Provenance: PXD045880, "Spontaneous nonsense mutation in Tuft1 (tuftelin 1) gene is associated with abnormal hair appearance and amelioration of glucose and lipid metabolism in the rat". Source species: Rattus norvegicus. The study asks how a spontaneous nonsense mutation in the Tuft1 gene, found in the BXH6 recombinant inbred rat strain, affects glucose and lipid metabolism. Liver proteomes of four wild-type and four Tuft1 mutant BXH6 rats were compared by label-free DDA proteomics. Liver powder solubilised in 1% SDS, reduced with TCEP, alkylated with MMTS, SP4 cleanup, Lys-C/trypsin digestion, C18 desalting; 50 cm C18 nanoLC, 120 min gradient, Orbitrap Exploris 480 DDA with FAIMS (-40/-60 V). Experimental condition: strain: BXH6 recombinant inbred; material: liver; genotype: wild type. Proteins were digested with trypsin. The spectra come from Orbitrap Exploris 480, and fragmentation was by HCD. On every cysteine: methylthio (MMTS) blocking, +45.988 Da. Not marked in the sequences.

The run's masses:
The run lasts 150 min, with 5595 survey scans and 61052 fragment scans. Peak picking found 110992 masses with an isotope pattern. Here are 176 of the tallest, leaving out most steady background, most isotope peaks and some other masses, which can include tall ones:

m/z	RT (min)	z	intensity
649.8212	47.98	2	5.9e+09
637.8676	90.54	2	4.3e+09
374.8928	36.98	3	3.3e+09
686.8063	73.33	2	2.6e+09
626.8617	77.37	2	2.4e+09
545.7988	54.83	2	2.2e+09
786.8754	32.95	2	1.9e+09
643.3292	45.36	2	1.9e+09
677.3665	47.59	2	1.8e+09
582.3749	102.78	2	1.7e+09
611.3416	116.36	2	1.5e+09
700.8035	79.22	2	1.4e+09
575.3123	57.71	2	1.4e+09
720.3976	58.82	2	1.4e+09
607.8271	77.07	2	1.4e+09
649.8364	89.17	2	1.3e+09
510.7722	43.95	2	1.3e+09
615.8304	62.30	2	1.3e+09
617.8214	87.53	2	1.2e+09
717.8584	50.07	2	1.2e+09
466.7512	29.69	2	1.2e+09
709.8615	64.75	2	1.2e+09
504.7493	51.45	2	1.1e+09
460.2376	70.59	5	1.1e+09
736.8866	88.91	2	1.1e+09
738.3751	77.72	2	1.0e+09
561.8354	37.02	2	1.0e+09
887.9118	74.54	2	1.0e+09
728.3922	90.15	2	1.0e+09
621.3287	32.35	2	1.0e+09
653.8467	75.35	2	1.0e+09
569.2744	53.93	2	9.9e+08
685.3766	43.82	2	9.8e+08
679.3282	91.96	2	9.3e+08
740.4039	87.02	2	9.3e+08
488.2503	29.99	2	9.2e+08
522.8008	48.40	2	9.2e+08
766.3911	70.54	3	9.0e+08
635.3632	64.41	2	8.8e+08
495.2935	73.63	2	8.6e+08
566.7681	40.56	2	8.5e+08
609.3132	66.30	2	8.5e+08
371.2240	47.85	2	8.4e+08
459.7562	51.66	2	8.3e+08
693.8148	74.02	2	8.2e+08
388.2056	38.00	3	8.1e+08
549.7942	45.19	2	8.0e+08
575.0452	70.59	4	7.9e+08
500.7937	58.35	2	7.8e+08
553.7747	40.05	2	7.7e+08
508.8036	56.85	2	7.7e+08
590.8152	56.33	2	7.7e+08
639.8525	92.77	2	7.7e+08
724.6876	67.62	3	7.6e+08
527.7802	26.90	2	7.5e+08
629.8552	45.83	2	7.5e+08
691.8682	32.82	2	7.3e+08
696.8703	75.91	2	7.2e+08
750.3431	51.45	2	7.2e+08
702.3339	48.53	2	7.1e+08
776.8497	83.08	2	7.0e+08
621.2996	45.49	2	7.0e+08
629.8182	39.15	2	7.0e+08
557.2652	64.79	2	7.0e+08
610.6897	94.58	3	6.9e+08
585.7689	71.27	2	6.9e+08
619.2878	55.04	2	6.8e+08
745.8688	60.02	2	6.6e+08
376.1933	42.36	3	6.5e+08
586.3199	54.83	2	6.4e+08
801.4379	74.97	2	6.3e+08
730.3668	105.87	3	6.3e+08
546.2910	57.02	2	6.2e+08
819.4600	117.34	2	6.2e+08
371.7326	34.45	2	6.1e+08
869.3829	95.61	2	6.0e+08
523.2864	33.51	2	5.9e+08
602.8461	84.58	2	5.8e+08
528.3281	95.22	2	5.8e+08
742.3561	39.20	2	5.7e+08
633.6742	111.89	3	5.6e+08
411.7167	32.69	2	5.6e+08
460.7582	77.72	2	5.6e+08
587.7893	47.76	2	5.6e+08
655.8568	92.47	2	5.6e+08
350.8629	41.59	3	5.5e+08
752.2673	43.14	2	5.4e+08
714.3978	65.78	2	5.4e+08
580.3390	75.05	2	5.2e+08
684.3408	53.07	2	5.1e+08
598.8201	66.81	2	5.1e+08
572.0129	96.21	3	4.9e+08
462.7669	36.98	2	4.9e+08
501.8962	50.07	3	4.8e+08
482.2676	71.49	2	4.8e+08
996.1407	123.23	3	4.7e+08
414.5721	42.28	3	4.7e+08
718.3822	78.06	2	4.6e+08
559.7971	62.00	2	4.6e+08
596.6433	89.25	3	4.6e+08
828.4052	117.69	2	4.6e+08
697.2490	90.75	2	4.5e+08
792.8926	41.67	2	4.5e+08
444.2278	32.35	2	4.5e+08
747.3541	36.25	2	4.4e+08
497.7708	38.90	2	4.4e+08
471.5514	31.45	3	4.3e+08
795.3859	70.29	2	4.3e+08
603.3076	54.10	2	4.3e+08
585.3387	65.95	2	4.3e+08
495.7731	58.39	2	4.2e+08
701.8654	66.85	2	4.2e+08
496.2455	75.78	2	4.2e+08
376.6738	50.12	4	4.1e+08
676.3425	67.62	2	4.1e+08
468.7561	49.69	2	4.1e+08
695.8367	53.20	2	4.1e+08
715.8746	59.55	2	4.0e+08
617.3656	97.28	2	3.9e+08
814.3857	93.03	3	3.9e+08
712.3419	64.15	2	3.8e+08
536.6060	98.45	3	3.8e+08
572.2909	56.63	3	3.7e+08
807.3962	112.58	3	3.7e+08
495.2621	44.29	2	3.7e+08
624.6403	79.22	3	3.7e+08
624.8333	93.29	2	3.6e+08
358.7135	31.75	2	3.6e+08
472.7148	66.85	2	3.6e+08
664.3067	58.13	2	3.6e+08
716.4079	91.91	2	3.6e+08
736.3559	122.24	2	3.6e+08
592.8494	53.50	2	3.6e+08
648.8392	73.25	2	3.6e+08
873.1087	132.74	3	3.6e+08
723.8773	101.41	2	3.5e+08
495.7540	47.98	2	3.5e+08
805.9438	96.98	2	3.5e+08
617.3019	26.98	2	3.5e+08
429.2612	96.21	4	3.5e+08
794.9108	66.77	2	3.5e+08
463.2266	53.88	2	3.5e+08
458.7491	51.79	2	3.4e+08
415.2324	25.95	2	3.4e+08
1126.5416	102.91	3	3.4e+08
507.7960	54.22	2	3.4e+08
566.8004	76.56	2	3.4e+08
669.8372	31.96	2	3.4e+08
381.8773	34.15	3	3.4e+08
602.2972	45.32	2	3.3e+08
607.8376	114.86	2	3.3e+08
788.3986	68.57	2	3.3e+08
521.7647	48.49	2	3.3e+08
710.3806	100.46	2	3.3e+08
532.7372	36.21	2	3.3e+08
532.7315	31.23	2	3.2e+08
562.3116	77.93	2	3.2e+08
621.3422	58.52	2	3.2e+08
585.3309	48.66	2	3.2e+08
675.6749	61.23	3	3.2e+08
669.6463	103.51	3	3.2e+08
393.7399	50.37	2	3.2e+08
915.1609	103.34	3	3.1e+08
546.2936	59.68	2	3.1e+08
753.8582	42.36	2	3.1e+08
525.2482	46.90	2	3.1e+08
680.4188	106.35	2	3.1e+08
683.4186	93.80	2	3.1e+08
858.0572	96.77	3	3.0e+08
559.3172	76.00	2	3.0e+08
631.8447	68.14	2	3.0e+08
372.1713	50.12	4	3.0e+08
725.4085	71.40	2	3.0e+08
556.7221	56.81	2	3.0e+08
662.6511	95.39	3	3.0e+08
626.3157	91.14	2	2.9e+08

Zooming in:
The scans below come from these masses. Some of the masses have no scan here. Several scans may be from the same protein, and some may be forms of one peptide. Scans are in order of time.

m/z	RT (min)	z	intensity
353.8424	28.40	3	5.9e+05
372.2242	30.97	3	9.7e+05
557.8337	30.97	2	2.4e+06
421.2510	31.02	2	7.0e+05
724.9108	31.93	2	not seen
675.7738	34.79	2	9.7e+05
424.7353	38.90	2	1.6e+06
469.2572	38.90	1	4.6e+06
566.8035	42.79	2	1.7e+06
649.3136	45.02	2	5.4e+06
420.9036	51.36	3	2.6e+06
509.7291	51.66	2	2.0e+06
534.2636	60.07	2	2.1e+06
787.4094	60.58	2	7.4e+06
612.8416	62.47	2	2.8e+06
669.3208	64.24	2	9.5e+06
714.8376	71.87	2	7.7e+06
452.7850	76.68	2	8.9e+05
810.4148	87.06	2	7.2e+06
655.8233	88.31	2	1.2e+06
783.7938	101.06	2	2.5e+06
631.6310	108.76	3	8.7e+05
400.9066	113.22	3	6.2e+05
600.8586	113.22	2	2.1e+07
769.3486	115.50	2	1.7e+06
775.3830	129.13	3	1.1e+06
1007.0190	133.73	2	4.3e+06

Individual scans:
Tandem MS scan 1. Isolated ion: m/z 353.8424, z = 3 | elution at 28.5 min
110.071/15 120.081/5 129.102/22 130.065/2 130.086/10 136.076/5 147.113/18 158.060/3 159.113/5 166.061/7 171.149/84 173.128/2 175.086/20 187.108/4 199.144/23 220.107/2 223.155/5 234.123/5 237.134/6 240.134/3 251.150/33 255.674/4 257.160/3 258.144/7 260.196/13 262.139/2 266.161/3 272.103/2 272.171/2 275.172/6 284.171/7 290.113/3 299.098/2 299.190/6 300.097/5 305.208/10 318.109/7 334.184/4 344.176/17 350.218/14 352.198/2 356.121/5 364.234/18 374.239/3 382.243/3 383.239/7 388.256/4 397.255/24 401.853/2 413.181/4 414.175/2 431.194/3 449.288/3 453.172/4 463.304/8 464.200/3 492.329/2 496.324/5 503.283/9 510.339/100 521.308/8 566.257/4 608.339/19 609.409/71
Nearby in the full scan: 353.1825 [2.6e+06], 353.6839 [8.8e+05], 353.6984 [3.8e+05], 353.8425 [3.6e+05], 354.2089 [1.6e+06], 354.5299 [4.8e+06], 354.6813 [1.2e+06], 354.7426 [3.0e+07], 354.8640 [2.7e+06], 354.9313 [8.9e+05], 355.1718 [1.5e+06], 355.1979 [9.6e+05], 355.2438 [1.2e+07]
Peak labels:
110.071,immonium H
129.102,y1-H2O
130.086,y1-NH3
147.113,y1
175.086,y3 2+
223.155,a2
251.150,b2
262.139,y2
334.184,b3-H2O
352.198,b3
464.200,y4
Call: LHTIMDSDK
Certainty: 0.99
Alternatives: none
From: ATP-binding cassette sub-family C member 2 (Abcc2, Q63120)

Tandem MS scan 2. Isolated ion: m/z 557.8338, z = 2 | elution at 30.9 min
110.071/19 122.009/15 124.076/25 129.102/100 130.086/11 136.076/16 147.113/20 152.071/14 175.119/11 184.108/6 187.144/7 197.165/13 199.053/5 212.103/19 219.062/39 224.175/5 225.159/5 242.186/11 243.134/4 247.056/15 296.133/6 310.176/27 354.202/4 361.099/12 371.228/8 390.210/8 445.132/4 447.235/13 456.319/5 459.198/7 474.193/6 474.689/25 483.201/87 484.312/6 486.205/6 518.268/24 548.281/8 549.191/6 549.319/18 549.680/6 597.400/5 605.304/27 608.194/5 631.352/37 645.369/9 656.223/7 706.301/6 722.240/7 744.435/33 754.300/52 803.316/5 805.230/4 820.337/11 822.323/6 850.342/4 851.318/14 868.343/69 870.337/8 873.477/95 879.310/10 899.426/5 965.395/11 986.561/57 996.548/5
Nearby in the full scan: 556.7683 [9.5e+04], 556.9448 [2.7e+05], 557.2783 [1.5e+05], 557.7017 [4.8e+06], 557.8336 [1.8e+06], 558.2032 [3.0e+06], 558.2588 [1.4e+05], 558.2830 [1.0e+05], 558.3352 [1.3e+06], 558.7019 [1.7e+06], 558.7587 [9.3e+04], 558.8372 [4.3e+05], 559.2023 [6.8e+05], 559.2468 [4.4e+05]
Peak labels:
175.119,y1
224.175,b2-H2O
225.159,b2-NH3
242.186,b2
354.202,b3-NH3
371.228,b3
390.210,y3
456.319,a4
484.312,b4
518.268,y4
549.319,prec-NH3 2+
597.400,b5
631.352,y5
744.435,y6
873.477,y7
986.561,y8
Call: KLEIIQSQR
Certainty: 0.99
Alternatives: none
From: Tyrosine-protein phosphatase non-receptor type 6 (Ptpn6, P81718)
Likely also present: CPNCGTHYK/2 at m/z 557.70, with y1 147.113, b2 247.056, y2 310.176, b3 361.099, y3 447.235, y4 548.281, y5 605.304, y6 754.300, y7 868.343, y8 965.395

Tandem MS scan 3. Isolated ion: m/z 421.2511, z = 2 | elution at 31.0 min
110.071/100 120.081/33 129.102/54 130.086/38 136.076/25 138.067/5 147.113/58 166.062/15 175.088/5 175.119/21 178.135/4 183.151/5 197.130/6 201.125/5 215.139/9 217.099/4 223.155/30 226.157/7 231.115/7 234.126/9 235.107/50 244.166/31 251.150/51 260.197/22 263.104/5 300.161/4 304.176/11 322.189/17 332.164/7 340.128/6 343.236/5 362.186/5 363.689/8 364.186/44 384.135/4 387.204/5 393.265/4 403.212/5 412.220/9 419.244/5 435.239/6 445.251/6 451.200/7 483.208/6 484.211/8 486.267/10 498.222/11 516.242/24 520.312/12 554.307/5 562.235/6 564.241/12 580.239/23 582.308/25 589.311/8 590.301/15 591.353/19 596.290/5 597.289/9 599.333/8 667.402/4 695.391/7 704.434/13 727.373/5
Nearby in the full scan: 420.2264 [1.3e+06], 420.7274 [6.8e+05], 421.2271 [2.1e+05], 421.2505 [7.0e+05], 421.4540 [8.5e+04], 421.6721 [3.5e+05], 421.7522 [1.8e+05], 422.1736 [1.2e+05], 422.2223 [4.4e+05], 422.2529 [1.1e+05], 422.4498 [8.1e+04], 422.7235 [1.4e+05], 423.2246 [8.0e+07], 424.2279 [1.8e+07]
Peak labels:
110.071,immonium H
129.102,y1-H2O
130.086,y1-NH3
136.076,immonium Y
147.113,y1
223.155,a2
251.150,b2
260.197,y2
304.176,b3-H2O
322.189,b3
419.244,b4
520.312,y4
554.307,a5
582.308,b5
591.353,y5
695.391,b6
704.434,y6
Call: HLAPYLK
Certainty: 0.99
Alternatives: none
From: E3 ubiquitin-protein ligase listerin (Ltn1, F1M9Q3)

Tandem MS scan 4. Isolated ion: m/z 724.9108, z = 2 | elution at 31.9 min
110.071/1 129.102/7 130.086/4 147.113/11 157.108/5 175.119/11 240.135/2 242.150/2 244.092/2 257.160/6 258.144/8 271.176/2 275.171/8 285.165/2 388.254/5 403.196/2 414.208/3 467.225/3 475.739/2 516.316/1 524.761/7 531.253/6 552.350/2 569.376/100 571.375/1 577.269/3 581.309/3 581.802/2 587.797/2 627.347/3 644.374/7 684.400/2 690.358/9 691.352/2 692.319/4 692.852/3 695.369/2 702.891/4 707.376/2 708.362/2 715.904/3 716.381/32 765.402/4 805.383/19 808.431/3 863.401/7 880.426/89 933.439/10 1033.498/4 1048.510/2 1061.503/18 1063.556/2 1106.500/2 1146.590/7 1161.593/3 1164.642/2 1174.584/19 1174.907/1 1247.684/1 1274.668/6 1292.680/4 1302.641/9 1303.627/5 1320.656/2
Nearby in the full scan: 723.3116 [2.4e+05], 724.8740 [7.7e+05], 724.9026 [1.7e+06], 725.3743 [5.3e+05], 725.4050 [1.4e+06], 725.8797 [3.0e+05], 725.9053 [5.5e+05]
Peak labels:
110.071,immonium H
157.108,y1-H2O
175.119,y1
271.176,y2-NH3
285.165,b2
524.761,b9 2+
552.350,y5-NH3
569.376,y5
581.309,b10 2+
684.400,y6
715.904,prec-H2O 2+
716.381,prec-NH3 2+
765.402,b6
863.401,b7-NH3
880.426,b7
1048.510,b9
1161.593,b10
1164.642,y10
1274.668,b11
1292.680,y11
Call: RQTHIEDPALIR
Certainty: 0.90
Alternatives: none
From: NADH dehydrogenase [ubiquinone] 1 beta subcomplex subunit 4 (Ndufb4, A0A8I5ZPY8)

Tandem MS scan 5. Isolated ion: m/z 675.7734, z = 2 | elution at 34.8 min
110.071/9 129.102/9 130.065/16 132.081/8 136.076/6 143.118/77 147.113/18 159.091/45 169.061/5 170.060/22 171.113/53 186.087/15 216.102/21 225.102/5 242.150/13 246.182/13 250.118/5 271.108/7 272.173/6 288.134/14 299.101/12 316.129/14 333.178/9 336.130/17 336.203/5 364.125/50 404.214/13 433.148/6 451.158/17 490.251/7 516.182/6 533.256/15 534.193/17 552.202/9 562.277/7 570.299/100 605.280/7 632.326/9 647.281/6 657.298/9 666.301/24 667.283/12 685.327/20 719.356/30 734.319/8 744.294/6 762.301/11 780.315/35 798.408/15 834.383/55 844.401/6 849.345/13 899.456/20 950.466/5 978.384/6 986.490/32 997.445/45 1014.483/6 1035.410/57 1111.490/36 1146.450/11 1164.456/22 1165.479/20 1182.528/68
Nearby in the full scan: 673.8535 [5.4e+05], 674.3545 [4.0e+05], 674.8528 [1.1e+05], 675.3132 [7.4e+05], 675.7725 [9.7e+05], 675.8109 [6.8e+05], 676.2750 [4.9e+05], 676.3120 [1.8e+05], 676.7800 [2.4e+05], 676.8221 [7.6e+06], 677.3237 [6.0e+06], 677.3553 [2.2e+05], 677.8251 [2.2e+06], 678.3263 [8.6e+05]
Peak labels:
129.102,y1-H2O
147.113,y1
159.091,immonium W
246.182,y2
288.134,a2
316.129,b2
490.251,y4
605.280,y5
734.319,y6
849.345,y7
978.384,y8
1035.410,y9
1146.450,y10-H2O
1164.456,y10
Call: WEGEDEDEDVK
Certainty: 0.99
Alternatives: none
From: Eukaryotic translation initiation factor 3 subunit J (Eif3j, A0JPM9)

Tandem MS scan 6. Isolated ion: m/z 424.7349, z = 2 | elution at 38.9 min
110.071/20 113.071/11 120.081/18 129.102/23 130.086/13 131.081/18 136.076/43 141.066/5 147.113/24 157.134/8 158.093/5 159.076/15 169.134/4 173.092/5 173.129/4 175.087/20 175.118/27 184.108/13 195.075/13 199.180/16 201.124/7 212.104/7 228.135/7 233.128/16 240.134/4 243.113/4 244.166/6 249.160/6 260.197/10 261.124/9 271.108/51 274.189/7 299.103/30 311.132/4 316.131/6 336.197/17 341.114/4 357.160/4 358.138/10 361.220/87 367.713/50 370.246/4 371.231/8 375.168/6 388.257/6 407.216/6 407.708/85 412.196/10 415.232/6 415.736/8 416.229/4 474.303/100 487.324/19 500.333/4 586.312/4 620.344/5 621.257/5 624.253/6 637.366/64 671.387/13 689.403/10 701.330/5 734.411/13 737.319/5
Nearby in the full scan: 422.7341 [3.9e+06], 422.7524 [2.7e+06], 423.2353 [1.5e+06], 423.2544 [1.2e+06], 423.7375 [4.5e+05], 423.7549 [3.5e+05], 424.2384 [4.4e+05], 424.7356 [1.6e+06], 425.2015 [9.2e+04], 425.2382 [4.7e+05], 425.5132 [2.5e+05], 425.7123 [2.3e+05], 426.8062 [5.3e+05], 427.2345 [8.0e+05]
Peak labels:
136.076,immonium Y
158.093,y1-NH3
173.129,internal LS-CO
175.118,y1
184.108,a2
195.075,b2-NH3
201.124,internal LS
212.104,b2
233.128,internal PY-CO
261.124,internal PY
274.189,y2
357.160,b3-H2O
358.138,b3-NH3
361.220,y3
367.713,y6 2+
375.168,b3
415.736,prec-H2O 2+
474.303,y4
620.344,y5-NH3
637.366,y5
734.411,y6
Call: NPYLSVR
Certainty: 0.99
Alternatives: none
From: Small ribosomal subunit protein mS31 (Mrps31, B0BN56)

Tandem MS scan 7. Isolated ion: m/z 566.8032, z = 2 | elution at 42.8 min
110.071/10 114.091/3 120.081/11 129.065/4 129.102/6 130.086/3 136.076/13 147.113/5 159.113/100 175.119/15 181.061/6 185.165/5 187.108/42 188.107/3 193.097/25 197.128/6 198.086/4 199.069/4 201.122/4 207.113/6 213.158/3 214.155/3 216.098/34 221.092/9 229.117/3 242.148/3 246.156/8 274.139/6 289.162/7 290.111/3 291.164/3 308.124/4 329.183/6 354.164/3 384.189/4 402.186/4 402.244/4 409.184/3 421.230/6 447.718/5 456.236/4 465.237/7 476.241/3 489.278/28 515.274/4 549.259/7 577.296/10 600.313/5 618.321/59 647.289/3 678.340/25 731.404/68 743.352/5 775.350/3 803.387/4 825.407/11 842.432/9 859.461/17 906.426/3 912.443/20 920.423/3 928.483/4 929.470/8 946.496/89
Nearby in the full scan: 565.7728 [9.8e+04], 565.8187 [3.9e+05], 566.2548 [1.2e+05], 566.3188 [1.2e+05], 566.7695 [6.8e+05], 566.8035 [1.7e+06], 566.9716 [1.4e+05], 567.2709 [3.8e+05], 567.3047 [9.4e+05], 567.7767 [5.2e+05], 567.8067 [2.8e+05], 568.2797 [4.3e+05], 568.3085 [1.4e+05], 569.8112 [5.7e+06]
Peak labels:
159.113,a2
175.119,y1
187.108,b2
198.086,internal SQ-H2O
201.122,internal SL
214.155,internal QL-CO
216.098,internal SQ
242.148,internal QL
274.139,b3
289.162,y2
329.183,internal SQL
384.189,b4-H2O
402.244,y3
421.230,y7-H2O 2+
465.237,y8-NH3 2+
489.278,y4
600.313,y5-H2O
618.321,y5
731.404,y6
842.432,y7-NH3
859.461,y7
928.483,y8-H2O
929.470,y8-NH3
946.496,y8
Call: SVSQLESLNR
Certainty: 0.99
Alternatives: none
From: Rho-associated protein kinase 1 (Rock1, Q63644)

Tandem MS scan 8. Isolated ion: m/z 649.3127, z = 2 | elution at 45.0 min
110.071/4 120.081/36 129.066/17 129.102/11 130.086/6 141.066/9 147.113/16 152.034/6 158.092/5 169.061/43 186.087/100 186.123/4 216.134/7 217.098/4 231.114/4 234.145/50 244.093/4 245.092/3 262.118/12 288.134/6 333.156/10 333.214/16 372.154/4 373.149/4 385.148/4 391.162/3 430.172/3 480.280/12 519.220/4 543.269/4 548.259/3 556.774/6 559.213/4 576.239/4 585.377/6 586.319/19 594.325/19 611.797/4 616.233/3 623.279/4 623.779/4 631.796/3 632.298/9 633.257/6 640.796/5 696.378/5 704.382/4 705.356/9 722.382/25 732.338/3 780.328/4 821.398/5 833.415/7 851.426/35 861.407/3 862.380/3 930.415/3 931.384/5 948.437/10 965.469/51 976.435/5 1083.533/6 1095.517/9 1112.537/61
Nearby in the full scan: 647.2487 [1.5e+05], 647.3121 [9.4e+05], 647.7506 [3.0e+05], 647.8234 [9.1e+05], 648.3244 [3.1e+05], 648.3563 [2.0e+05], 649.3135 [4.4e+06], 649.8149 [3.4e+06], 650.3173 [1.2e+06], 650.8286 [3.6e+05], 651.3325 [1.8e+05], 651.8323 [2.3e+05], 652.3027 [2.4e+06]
Peak labels:
120.081,immonium F
129.102,y1-H2O
130.086,y1-NH3
147.113,y1
158.092,a2
169.061,b2-NH3
186.087,b2
216.134,y2-H2O
234.145,y2
244.093,internal NE
262.118,internal FN
333.156,b3
333.214,y3
372.154,internal NEQ
373.149,internal FNE-H2O
391.162,internal FNE
430.172,b4-NH3
480.280,y4
519.220,internal QFNE
548.259,y9-NH3 2+
556.774,y9 2+
559.213,b5-NH3
576.239,b5
594.325,y5
611.797,y10-H2O 2+
640.796,prec-NH3 2+
705.356,y6-NH3
722.382,y6
833.415,y7-H2O
851.426,y7
948.437,y8-NH3
965.469,y8
1095.517,y9-NH3
1112.537,y9
Call: GQFNEQNFVSK
Certainty: 0.99
Alternatives: none
From: 3-oxoacyl-[acyl-carrier-protein] synthase, mitochondrial (Oxsm, G3V6R7)

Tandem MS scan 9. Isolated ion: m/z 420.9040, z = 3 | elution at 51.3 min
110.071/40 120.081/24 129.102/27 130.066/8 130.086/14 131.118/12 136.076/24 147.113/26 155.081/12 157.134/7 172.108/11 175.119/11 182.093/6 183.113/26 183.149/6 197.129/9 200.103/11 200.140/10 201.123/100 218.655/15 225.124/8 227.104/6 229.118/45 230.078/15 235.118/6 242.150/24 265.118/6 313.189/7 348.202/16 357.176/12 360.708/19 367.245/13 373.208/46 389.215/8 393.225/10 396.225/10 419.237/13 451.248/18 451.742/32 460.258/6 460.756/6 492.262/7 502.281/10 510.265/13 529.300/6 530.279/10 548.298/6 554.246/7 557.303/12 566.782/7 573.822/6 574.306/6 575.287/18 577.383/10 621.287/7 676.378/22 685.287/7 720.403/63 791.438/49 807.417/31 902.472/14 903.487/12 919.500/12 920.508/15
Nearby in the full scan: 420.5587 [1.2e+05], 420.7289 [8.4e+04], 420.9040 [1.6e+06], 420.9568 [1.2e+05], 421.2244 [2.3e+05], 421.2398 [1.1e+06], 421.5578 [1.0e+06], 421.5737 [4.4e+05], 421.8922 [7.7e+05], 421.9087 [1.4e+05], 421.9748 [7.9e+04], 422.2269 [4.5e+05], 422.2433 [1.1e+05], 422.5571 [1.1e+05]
Peak labels:
110.071,immonium H
129.102,y1-H2O
130.066,y2-NH3 2+
130.086,y1-NH3
147.113,y1
172.108,internal QA-CO
200.103,internal QA
201.123,a2
227.104,internal PE
229.118,b2
235.118,internal HP
242.150,internal IQ
313.189,internal IQA
348.202,internal PLH
357.176,internal DIQ
360.708,y6 2+
373.208,y3
396.225,y7 2+
419.237,internal APLH
451.248,y8-H2O 2+
451.742,y8-NH3 2+
460.258,y8 2+
460.756,y8 2+ isotope
492.262,y4-H2O
510.265,y4
574.306,y10 2+
720.403,y6
791.438,y7
902.472,y8-NH3
919.500,y8
Call: LDIQAPLHPEK
Certainty: 0.99
Alternatives: none
From: ClpB family mitochondrial disaggregase (Clpb, A0ABK0M1M8)

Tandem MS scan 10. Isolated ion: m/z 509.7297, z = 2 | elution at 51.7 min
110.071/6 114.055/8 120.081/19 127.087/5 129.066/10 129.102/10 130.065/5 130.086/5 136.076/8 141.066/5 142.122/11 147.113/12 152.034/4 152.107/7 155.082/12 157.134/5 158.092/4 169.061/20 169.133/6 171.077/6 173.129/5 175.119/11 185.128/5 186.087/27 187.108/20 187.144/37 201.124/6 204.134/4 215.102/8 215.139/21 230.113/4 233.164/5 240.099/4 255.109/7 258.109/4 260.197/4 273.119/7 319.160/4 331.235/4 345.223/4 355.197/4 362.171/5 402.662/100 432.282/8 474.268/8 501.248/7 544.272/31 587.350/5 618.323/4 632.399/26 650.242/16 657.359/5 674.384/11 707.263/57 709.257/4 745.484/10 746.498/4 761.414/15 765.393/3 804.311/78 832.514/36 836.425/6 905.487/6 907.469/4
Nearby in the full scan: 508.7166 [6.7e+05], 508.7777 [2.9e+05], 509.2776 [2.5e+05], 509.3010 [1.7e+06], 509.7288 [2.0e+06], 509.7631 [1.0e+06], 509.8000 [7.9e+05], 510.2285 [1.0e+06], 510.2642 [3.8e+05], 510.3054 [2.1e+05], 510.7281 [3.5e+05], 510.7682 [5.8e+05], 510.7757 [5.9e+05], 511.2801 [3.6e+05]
Peak labels:
127.087,internal PG-CO
136.076,immonium Y
155.082,internal PG
158.092,y1-NH3
175.119,y1
187.144,a2
215.139,b2
402.662,y6 2+
501.248,y3
650.242,y4
707.263,y5
804.311,y6
Call: LTPGCYYR
Certainty: 0.99
Alternatives: none
From: Fibronectin type III domain containing 3a (Fndc3a, A0A8I6AXU9)

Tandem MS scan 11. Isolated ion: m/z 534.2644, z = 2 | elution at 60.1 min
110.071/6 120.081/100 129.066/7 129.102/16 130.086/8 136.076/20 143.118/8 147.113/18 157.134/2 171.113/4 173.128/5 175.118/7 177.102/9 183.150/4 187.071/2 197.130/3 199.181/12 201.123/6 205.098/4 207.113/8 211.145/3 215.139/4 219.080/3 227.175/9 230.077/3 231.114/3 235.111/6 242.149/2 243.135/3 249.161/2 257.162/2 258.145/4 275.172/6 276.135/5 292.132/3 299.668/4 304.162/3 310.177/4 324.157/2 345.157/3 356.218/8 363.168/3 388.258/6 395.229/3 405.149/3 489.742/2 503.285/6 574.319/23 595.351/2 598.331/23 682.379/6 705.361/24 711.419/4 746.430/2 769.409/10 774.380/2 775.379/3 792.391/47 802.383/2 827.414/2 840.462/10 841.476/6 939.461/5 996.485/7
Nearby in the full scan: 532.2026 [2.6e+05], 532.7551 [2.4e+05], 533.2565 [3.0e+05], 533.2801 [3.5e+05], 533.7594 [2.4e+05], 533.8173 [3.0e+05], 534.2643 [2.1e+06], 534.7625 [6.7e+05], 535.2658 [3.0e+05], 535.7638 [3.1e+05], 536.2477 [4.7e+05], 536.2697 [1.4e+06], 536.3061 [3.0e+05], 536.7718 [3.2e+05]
Peak labels:
120.081,immonium F
129.066,b2
129.102,y1-H2O
130.086,y1-NH3
147.113,y1
177.102,internal GF-CO
187.071,internal AD
205.098,internal GF
219.080,internal SM
242.149,internal LQ
257.162,y2-H2O
258.145,y2-NH3
275.172,y2
276.135,b3
345.157,b4-H2O
363.168,b4
388.258,y3
489.742,y9-H2O 2+
503.285,y4
574.319,y5
705.361,y6
774.380,y7-H2O
792.391,y7
939.461,y8
996.485,y9
Call: AGFSMADLQK
Certainty: 0.99
Alternatives: none
From: Protein MON2 homolog (Mon2, D3ZCG3)

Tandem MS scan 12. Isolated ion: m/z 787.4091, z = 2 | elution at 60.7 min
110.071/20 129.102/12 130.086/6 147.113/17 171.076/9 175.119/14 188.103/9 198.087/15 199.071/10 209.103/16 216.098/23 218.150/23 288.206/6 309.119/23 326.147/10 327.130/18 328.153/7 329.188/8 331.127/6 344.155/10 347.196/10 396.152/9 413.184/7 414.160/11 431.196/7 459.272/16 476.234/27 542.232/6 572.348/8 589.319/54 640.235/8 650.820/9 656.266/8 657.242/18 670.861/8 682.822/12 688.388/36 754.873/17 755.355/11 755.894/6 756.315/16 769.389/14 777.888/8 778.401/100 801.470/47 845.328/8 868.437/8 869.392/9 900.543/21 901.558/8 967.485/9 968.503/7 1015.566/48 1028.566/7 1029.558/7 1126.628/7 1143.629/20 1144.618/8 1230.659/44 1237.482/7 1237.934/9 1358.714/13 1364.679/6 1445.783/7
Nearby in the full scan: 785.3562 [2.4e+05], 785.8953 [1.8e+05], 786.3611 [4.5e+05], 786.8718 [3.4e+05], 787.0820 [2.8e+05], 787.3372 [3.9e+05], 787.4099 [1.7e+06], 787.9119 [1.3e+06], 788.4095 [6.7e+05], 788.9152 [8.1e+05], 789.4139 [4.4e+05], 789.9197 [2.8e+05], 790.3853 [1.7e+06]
Peak labels:
129.102,y1-H2O
130.086,y1-NH3
147.113,y1
188.103,a2
198.087,b2-H2O
199.071,b2-NH3
216.098,b2
218.150,y2
326.147,b3-H2O
327.130,b3-NH3
331.127,internal SQD
344.155,b3
347.196,y3
414.160,b4-NH3
476.234,y4
589.319,y5
656.266,b6-H2O
657.242,b6-NH3
670.861,y12-H2O 2+
688.388,y6
756.315,b7-NH3
778.401,prec-H2O 2+
801.470,y7
869.392,b8-NH3
900.543,y8
967.485,b9-H2O
1015.566,y9
1143.629,y10
1230.659,y11
1358.714,y12
Call: QSQSQDVLVLEEAK
Certainty: 0.99
Alternatives: none
From: ATP-binding cassette sub-family C member 2 (Abcc2, Q63120)

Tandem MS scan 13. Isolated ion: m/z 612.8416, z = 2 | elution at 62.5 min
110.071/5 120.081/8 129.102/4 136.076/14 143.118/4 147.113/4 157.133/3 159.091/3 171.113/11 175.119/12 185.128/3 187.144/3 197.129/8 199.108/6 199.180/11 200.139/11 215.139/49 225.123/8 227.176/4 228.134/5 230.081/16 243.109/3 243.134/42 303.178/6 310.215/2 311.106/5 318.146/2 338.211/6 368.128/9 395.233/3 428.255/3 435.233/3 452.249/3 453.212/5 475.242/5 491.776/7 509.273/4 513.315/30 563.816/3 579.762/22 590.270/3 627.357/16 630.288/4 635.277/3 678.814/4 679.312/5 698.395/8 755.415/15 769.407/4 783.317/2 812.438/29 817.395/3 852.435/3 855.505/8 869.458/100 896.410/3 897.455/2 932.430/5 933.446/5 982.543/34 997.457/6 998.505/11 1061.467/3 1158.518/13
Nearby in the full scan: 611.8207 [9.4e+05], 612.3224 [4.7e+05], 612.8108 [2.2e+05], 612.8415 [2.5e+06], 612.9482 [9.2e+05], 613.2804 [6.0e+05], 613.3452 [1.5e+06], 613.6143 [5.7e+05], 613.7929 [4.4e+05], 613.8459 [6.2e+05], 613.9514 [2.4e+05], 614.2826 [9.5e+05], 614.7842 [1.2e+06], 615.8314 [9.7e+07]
Peak labels:
143.118,internal LG-CO
171.113,internal LG
175.119,y1
199.180,internal LL-CO
215.139,a2
225.123,b2-H2O
227.176,internal LL
228.134,internal LGG
243.109,internal GAN
243.134,b2
303.178,y2
338.211,b3-H2O
395.233,b4-H2O
435.233,y9 2+
452.249,b5-H2O
491.776,y10 2+
509.273,b6-H2O
513.315,y4
627.357,y5
698.395,y6
755.415,y7
812.438,y8
852.435,y9-NH3
869.458,y9
982.543,y10
Call: ELLGGGANPLQR
Certainty: 0.99
Alternatives: none
From: ClpB family mitochondrial disaggregase (Clpb, A0ABK0M1M8)

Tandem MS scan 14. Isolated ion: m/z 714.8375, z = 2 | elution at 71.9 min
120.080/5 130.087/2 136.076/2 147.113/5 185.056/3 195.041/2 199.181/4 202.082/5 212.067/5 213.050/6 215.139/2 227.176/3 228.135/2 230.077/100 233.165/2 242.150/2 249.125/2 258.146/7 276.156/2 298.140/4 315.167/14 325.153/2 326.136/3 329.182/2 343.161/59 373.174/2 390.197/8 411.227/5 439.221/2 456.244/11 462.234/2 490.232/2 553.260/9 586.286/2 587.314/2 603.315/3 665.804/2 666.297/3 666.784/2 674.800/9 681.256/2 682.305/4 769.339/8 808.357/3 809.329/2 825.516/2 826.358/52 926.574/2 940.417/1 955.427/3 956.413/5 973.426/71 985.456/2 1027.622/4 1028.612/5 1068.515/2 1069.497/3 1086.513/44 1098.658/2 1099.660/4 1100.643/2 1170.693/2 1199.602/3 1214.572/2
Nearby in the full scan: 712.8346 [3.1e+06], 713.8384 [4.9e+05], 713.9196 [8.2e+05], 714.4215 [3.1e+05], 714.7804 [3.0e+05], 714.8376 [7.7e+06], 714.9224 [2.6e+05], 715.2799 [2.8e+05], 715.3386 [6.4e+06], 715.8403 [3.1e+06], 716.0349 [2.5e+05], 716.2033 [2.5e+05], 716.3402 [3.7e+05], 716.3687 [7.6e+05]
Peak labels:
120.080,immonium F
130.087,y1-NH3
136.076,immonium Y
147.113,y1
199.181,internal IL-CO
202.082,a2
212.067,b2-H2O
213.050,b2-NH3
227.176,internal IL
228.135,internal NI
230.077,b2
258.146,y2-H2O
276.156,y2
315.167,a3
325.153,b3-H2O
326.136,b3-NH3
343.161,b3
373.174,y3-NH3
390.197,y3
439.221,b4-NH3
456.244,b4
553.260,y4
586.286,b5-NH3
603.315,b5
682.305,y5
769.339,y6
808.357,y7-H2O
809.329,y7-NH3
826.358,y7
955.427,y8-H2O
956.413,y8-NH3
973.426,y8
1068.515,y9-H2O
1069.497,y9-NH3
1086.513,y9
1199.602,y10
Call: DNILFGSEYNEK
Certainty: 0.99
Alternatives: none
From: ATP-binding cassette sub-family C member 2 (Abcc2, Q63120)

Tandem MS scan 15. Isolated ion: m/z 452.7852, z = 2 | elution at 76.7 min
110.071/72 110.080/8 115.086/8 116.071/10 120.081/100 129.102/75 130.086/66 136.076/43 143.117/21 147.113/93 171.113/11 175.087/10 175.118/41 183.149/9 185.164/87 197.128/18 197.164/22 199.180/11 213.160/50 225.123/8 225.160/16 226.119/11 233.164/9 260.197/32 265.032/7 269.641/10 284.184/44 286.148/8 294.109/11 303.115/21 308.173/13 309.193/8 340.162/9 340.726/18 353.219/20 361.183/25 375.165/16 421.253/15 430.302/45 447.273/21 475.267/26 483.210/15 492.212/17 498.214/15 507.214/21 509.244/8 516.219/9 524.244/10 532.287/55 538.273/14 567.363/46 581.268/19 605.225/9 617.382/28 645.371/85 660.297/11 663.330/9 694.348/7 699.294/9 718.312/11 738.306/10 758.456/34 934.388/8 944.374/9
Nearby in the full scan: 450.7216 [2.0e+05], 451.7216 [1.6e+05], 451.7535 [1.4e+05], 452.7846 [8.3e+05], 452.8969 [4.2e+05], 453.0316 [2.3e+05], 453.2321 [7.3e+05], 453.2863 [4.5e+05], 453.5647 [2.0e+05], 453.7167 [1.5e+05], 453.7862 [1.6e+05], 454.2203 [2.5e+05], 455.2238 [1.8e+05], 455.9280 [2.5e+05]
Peak labels:
110.071,immonium H
129.102,y1-H2O
130.086,y1-NH3
147.113,y1
197.128,a2
225.123,b2
260.197,y2
284.184,y5 2+
308.173,internal LHG
340.726,y6 2+
421.253,internal LLHG
430.302,y4
447.273,a4
475.267,b4
532.287,b5
567.363,y5
645.371,b6
758.456,b7
Call: (pyro)-QLLHGILK
Certainty: 0.99
Alternatives: none
From: E3 ubiquitin-protein ligase listerin (Ltn1, F1M9Q3)

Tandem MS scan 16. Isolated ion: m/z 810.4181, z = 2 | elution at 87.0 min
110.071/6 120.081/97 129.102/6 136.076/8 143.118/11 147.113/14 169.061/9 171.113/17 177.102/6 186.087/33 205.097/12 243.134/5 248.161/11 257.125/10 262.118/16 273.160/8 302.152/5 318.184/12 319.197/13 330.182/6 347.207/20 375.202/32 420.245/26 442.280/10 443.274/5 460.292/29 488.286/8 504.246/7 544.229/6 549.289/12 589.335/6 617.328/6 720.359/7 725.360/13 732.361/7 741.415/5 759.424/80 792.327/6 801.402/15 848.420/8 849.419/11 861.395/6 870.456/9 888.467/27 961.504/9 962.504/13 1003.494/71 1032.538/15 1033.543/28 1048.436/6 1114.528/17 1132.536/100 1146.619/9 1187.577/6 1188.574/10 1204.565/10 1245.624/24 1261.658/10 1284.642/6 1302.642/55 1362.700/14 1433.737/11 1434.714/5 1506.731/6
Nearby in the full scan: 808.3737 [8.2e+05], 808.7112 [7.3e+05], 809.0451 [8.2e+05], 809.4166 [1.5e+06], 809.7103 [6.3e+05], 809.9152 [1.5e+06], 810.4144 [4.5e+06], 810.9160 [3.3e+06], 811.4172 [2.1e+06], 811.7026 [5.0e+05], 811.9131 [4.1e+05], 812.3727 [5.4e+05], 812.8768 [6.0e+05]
Peak labels:
120.081,immonium F
129.102,y1-H2O
143.118,a2
147.113,y1
171.113,b2
177.102,internal GF-CO
205.097,internal GF
243.134,internal LE
248.161,y2
262.118,internal GFG
318.184,b3
319.197,y3
347.207,a4
375.202,b4
420.245,y4
460.292,a5
488.286,b5
549.289,y5
589.335,a6
617.328,b6
725.360,y13 2+
732.361,b7
741.415,y7-H2O
759.424,y7
801.402,prec-H2O 2+
861.395,b8
870.456,y8-H2O
888.467,y8
1003.494,y9
1114.528,y10-H2O
1132.536,y10
1245.624,y11
1284.642,y12-H2O
1302.642,y12
1506.731,y14
Call: LGFGLEDEPLETATK
Certainty: 0.99
Alternatives: none
From: Erlin-2 (Erlin2, B5DEH2)

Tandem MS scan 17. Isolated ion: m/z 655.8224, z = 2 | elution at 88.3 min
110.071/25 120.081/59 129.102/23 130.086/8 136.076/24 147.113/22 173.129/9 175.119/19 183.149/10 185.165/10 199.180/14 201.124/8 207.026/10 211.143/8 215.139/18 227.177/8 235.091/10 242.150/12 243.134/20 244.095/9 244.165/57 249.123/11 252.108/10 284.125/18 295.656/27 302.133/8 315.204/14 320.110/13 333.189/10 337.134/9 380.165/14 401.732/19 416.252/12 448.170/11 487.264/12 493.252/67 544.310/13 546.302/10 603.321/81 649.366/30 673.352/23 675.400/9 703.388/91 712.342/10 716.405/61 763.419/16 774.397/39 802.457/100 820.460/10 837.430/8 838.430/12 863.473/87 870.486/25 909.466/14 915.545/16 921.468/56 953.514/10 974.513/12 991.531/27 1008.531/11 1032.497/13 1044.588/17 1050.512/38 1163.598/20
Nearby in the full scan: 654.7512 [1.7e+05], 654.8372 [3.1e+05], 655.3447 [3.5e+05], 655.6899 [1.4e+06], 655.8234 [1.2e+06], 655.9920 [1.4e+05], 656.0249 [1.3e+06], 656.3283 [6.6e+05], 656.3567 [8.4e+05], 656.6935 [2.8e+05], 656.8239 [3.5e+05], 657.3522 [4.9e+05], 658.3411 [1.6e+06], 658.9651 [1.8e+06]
Peak labels:
120.081,immonium F
175.119,y1
207.026,b2
320.110,b3
333.189,y3
448.170,b4
487.264,y9-H2O 2+
546.302,y5
603.321,y6
716.405,y7
863.473,y8
974.513,y9-NH3
991.531,y9
Call: CGLQFLGNVASR
Certainty: 0.99
Alternatives: none
From: Ataxin-10 (Atxn10, Q9ER24)

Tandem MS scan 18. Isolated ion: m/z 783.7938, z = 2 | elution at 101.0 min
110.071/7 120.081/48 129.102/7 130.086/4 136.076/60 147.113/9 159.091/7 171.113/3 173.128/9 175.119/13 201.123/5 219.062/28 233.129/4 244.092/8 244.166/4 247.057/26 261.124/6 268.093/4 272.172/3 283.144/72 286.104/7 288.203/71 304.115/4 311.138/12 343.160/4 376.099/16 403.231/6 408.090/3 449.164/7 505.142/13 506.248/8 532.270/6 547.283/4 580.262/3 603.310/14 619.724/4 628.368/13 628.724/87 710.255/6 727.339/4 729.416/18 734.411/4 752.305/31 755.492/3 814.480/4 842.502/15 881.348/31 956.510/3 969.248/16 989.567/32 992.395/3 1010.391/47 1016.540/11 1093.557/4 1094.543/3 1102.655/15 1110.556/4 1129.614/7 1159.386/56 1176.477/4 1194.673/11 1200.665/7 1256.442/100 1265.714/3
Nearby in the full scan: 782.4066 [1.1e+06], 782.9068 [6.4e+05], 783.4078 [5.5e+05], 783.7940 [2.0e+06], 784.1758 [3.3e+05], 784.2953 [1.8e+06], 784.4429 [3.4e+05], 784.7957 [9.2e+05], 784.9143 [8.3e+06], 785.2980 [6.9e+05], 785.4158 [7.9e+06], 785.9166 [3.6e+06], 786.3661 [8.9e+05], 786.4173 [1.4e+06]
Peak labels:
120.081,immonium F
136.076,immonium Y
175.119,y1
219.062,internal PC-CO
233.129,internal YP-CO
247.057,internal PC
261.124,internal YP
283.144,a2
288.203,y2
311.138,b2
376.099,internal PCE
403.231,y3
408.090,internal CEE
505.142,internal PCEE
532.270,y4
603.310,y5
619.724,y10-H2O 2+
628.724,y10 2+
710.255,y11 2+
752.305,y6
881.348,y7
1010.391,y8
1159.386,y9
1256.442,y10
Call: FYPCEECAEDIR
Certainty: 0.99
Alternatives: none
From: FAD-linked sulfhydryl oxidase ALR (Gfer, Q63042)

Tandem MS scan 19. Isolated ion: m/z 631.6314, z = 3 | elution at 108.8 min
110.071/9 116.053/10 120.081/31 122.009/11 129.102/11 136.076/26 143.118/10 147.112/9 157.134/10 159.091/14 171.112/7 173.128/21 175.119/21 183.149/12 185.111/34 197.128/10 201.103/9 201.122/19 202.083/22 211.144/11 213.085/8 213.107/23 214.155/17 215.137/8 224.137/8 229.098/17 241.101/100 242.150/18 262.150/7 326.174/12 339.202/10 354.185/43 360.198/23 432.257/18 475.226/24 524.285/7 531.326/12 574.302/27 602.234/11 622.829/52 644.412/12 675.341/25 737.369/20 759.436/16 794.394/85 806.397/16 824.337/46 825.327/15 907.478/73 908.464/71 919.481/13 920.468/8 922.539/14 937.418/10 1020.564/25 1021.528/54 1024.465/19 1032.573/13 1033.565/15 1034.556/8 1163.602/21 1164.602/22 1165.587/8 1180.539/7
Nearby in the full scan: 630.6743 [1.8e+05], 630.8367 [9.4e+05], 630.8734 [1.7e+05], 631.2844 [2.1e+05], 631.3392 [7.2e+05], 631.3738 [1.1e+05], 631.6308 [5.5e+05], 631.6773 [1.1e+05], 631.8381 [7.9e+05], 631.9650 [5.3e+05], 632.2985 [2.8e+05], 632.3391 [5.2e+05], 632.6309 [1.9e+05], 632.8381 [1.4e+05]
Peak labels:
159.091,immonium W
175.119,y1
202.083,b2
360.198,y3
475.226,y4
574.302,y5
675.341,y6
824.337,y7
937.418,y8
1024.465,y9
1180.539,y11
Call: SNPDLWGVSLCTVDGQR
Certainty: 0.99
Alternatives: none
From: Glutaminase liver isoform, mitochondrial (Gls2, P28492)

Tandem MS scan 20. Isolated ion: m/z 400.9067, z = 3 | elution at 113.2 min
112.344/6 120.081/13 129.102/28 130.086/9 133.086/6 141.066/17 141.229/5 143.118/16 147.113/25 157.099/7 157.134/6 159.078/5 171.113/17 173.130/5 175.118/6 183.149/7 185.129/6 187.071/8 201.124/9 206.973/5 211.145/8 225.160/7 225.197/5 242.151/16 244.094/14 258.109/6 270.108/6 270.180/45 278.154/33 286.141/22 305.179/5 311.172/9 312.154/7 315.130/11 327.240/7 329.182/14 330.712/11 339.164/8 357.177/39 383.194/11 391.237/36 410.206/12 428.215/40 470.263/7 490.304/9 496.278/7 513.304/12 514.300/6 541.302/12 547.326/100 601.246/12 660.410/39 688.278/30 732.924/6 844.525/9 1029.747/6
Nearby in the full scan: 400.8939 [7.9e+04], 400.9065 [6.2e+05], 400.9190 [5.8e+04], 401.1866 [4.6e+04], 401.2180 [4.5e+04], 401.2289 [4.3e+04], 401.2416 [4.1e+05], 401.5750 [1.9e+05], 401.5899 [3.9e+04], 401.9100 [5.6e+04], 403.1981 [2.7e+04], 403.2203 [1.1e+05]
Peak labels:
129.102,y1-H2O
130.086,y1-NH3
143.118,internal GL-CO
147.113,y1
157.099,internal GV
157.134,internal LA-CO
159.078,a2
171.113,internal GL
185.129,internal LA
187.071,b2
242.151,internal GLA
244.094,b3
270.180,internal IGV
278.154,y2
286.141,internal DGL
329.182,a4
330.712,y6 2+
339.164,b4-H2O
357.177,b4
391.237,y3
410.206,b5-H2O
428.215,b5
490.304,y4
513.304,a6
541.302,b6
547.326,y5
660.410,y6
844.525,y8
Call: ADGLAIIGVLMK
Certainty: 0.99
Alternatives: none
From: Carbonic anhydrase 1 (Ca1, B0BNN3)

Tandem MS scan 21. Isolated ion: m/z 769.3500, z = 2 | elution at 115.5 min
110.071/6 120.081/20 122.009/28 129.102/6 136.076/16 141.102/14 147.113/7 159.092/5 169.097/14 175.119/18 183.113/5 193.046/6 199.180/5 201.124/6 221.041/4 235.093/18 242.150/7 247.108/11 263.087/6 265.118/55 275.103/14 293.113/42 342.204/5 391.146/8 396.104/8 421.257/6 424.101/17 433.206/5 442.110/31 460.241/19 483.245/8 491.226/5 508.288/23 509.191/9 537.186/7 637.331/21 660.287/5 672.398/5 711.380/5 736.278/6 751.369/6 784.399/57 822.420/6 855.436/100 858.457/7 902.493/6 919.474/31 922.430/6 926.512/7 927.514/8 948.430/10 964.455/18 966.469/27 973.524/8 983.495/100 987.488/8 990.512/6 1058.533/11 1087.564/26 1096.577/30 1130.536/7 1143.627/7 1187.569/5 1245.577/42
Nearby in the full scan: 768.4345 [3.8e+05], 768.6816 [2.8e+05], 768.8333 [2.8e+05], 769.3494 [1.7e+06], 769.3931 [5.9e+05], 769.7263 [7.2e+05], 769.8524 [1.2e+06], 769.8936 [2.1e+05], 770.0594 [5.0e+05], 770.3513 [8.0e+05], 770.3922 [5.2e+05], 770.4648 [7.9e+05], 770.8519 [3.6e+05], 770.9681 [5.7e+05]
Peak labels:
120.081,immonium F
136.076,immonium Y
175.119,y1
235.093,internal CI-CO
242.150,internal IQ
263.087,internal CI
265.118,a2
275.103,b2-H2O
293.113,b2
391.146,internal CIQ
421.257,y3
424.101,b3-H2O
442.110,b3
483.245,y8-H2O 2+
508.288,y4
537.186,b4-H2O
637.331,y5
736.278,b6-H2O
784.399,y6
855.436,y7
966.469,y8-NH3
983.495,y8
1096.577,y9
1245.577,y10
Call: EYCIQAFESFVR
Certainty: 0.99
Alternatives: none
From: Cullin-associated NEDD8-dissociated protein 1 (Cand1, P97536)

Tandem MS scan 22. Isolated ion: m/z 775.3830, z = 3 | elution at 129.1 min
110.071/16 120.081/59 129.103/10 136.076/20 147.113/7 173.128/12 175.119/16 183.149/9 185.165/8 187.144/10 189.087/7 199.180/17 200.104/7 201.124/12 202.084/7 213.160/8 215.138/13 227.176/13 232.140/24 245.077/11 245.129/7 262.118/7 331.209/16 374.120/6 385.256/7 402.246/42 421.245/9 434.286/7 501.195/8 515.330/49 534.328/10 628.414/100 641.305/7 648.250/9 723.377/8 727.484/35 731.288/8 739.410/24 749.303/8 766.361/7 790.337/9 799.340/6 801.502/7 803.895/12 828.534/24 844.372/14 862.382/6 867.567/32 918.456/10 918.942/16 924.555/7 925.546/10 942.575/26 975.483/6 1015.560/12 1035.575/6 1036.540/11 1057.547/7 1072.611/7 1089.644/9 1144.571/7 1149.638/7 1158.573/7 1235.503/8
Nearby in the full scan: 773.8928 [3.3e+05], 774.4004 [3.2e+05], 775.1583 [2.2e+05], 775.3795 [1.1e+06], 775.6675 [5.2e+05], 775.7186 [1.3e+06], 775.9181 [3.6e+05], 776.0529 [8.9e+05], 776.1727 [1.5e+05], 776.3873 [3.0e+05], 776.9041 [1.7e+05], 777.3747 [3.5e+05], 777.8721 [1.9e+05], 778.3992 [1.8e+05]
Peak labels:
120.081,immonium F
173.128,internal TV-CO
175.119,y1
185.165,internal VL-CO
187.144,internal TI-CO
189.087,b2
199.180,internal LL-CO
201.124,internal TV
202.084,internal NS
213.160,internal VL
215.138,internal TI
227.176,internal LL
232.140,y2
245.077,internal ED
262.118,internal FN
331.209,y3
374.120,internal EDE
402.246,y4
501.195,b5-H2O
515.330,y5
628.414,y6
648.250,b6
723.377,y13-NH3 2+
727.484,y7
731.288,b7-H2O
749.303,b7
828.534,y8
844.372,b8-H2O
862.382,b8
924.555,y9-H2O
925.546,y9-NH3
942.575,y9
1072.611,y10-NH3
1089.644,y10
1235.503,b11
Call: STNSEETIEDEFNTVLLAVGR
Certainty: 0.99
Alternatives: none
From: Thioredoxin reductase 1, cytoplasmic (Txnrd1, O89049)

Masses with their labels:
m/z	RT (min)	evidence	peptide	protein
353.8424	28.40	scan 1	LHTIMDSDK	Abcc2
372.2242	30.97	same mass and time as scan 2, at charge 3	KLEIIQSQR	Ptpn6
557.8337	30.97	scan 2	KLEIIQSQR	Ptpn6
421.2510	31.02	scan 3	HLAPYLK	Ltn1
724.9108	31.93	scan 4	RQTHIEDPALIR	Ndufb4
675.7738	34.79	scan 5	WEGEDEDEDVK	Eif3j
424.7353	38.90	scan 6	NPYLSVR	Mrps31
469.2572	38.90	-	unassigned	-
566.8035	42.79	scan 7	SVSQLESLNR	Rock1
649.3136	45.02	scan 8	GQFNEQNFVSK	Oxsm
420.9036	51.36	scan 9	LDIQAPLHPEK	Clpb
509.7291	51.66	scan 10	LTPGCYYR	Fndc3a
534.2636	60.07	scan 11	AGFSMADLQK	Mon2
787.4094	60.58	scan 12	QSQSQDVLVLEEAK	Abcc2
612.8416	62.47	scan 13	ELLGGGANPLQR	Clpb
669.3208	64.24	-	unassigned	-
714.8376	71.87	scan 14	DNILFGSEYNEK	Abcc2
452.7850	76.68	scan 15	(pyro)-QLLHGILK	Ltn1
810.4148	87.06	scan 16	LGFGLEDEPLETATK	Erlin2
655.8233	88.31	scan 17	CGLQFLGNVASR	Atxn10
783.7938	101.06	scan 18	FYPCEECAEDIR	Gfer
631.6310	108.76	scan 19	SNPDLWGVSLCTVDGQR	Gls2
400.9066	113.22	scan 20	ADGLAIIGVLMK	Ca1
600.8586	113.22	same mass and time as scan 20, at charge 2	ADGLAIIGVLMK	Ca1
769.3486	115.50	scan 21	EYCIQAFESFVR	Cand1
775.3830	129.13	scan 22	STNSEETIEDEFNTVLLAVGR	Txnrd1
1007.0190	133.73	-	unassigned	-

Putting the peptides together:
- Scans 1, 12 and 14: 3 peptides of ATP-binding cassette sub-family C member 2 (Abcc2, Q63120). These scans cover residues 278-291, 713-724 and 1491-1499 of its 1541 residues.
- Scans 3 and 15: 2 peptides of E3 ubiquitin-protein ligase listerin (Ltn1, F1M9Q3). These scans cover residues 170-176 and 1216-1223 of its 1798 residues.
- Scans 9 and 13: 2 peptides of ClpB family mitochondrial disaggregase (Clpb, A0ABK0M1M8). These scans cover residues 254-265 and 662-672 of its 750 residues.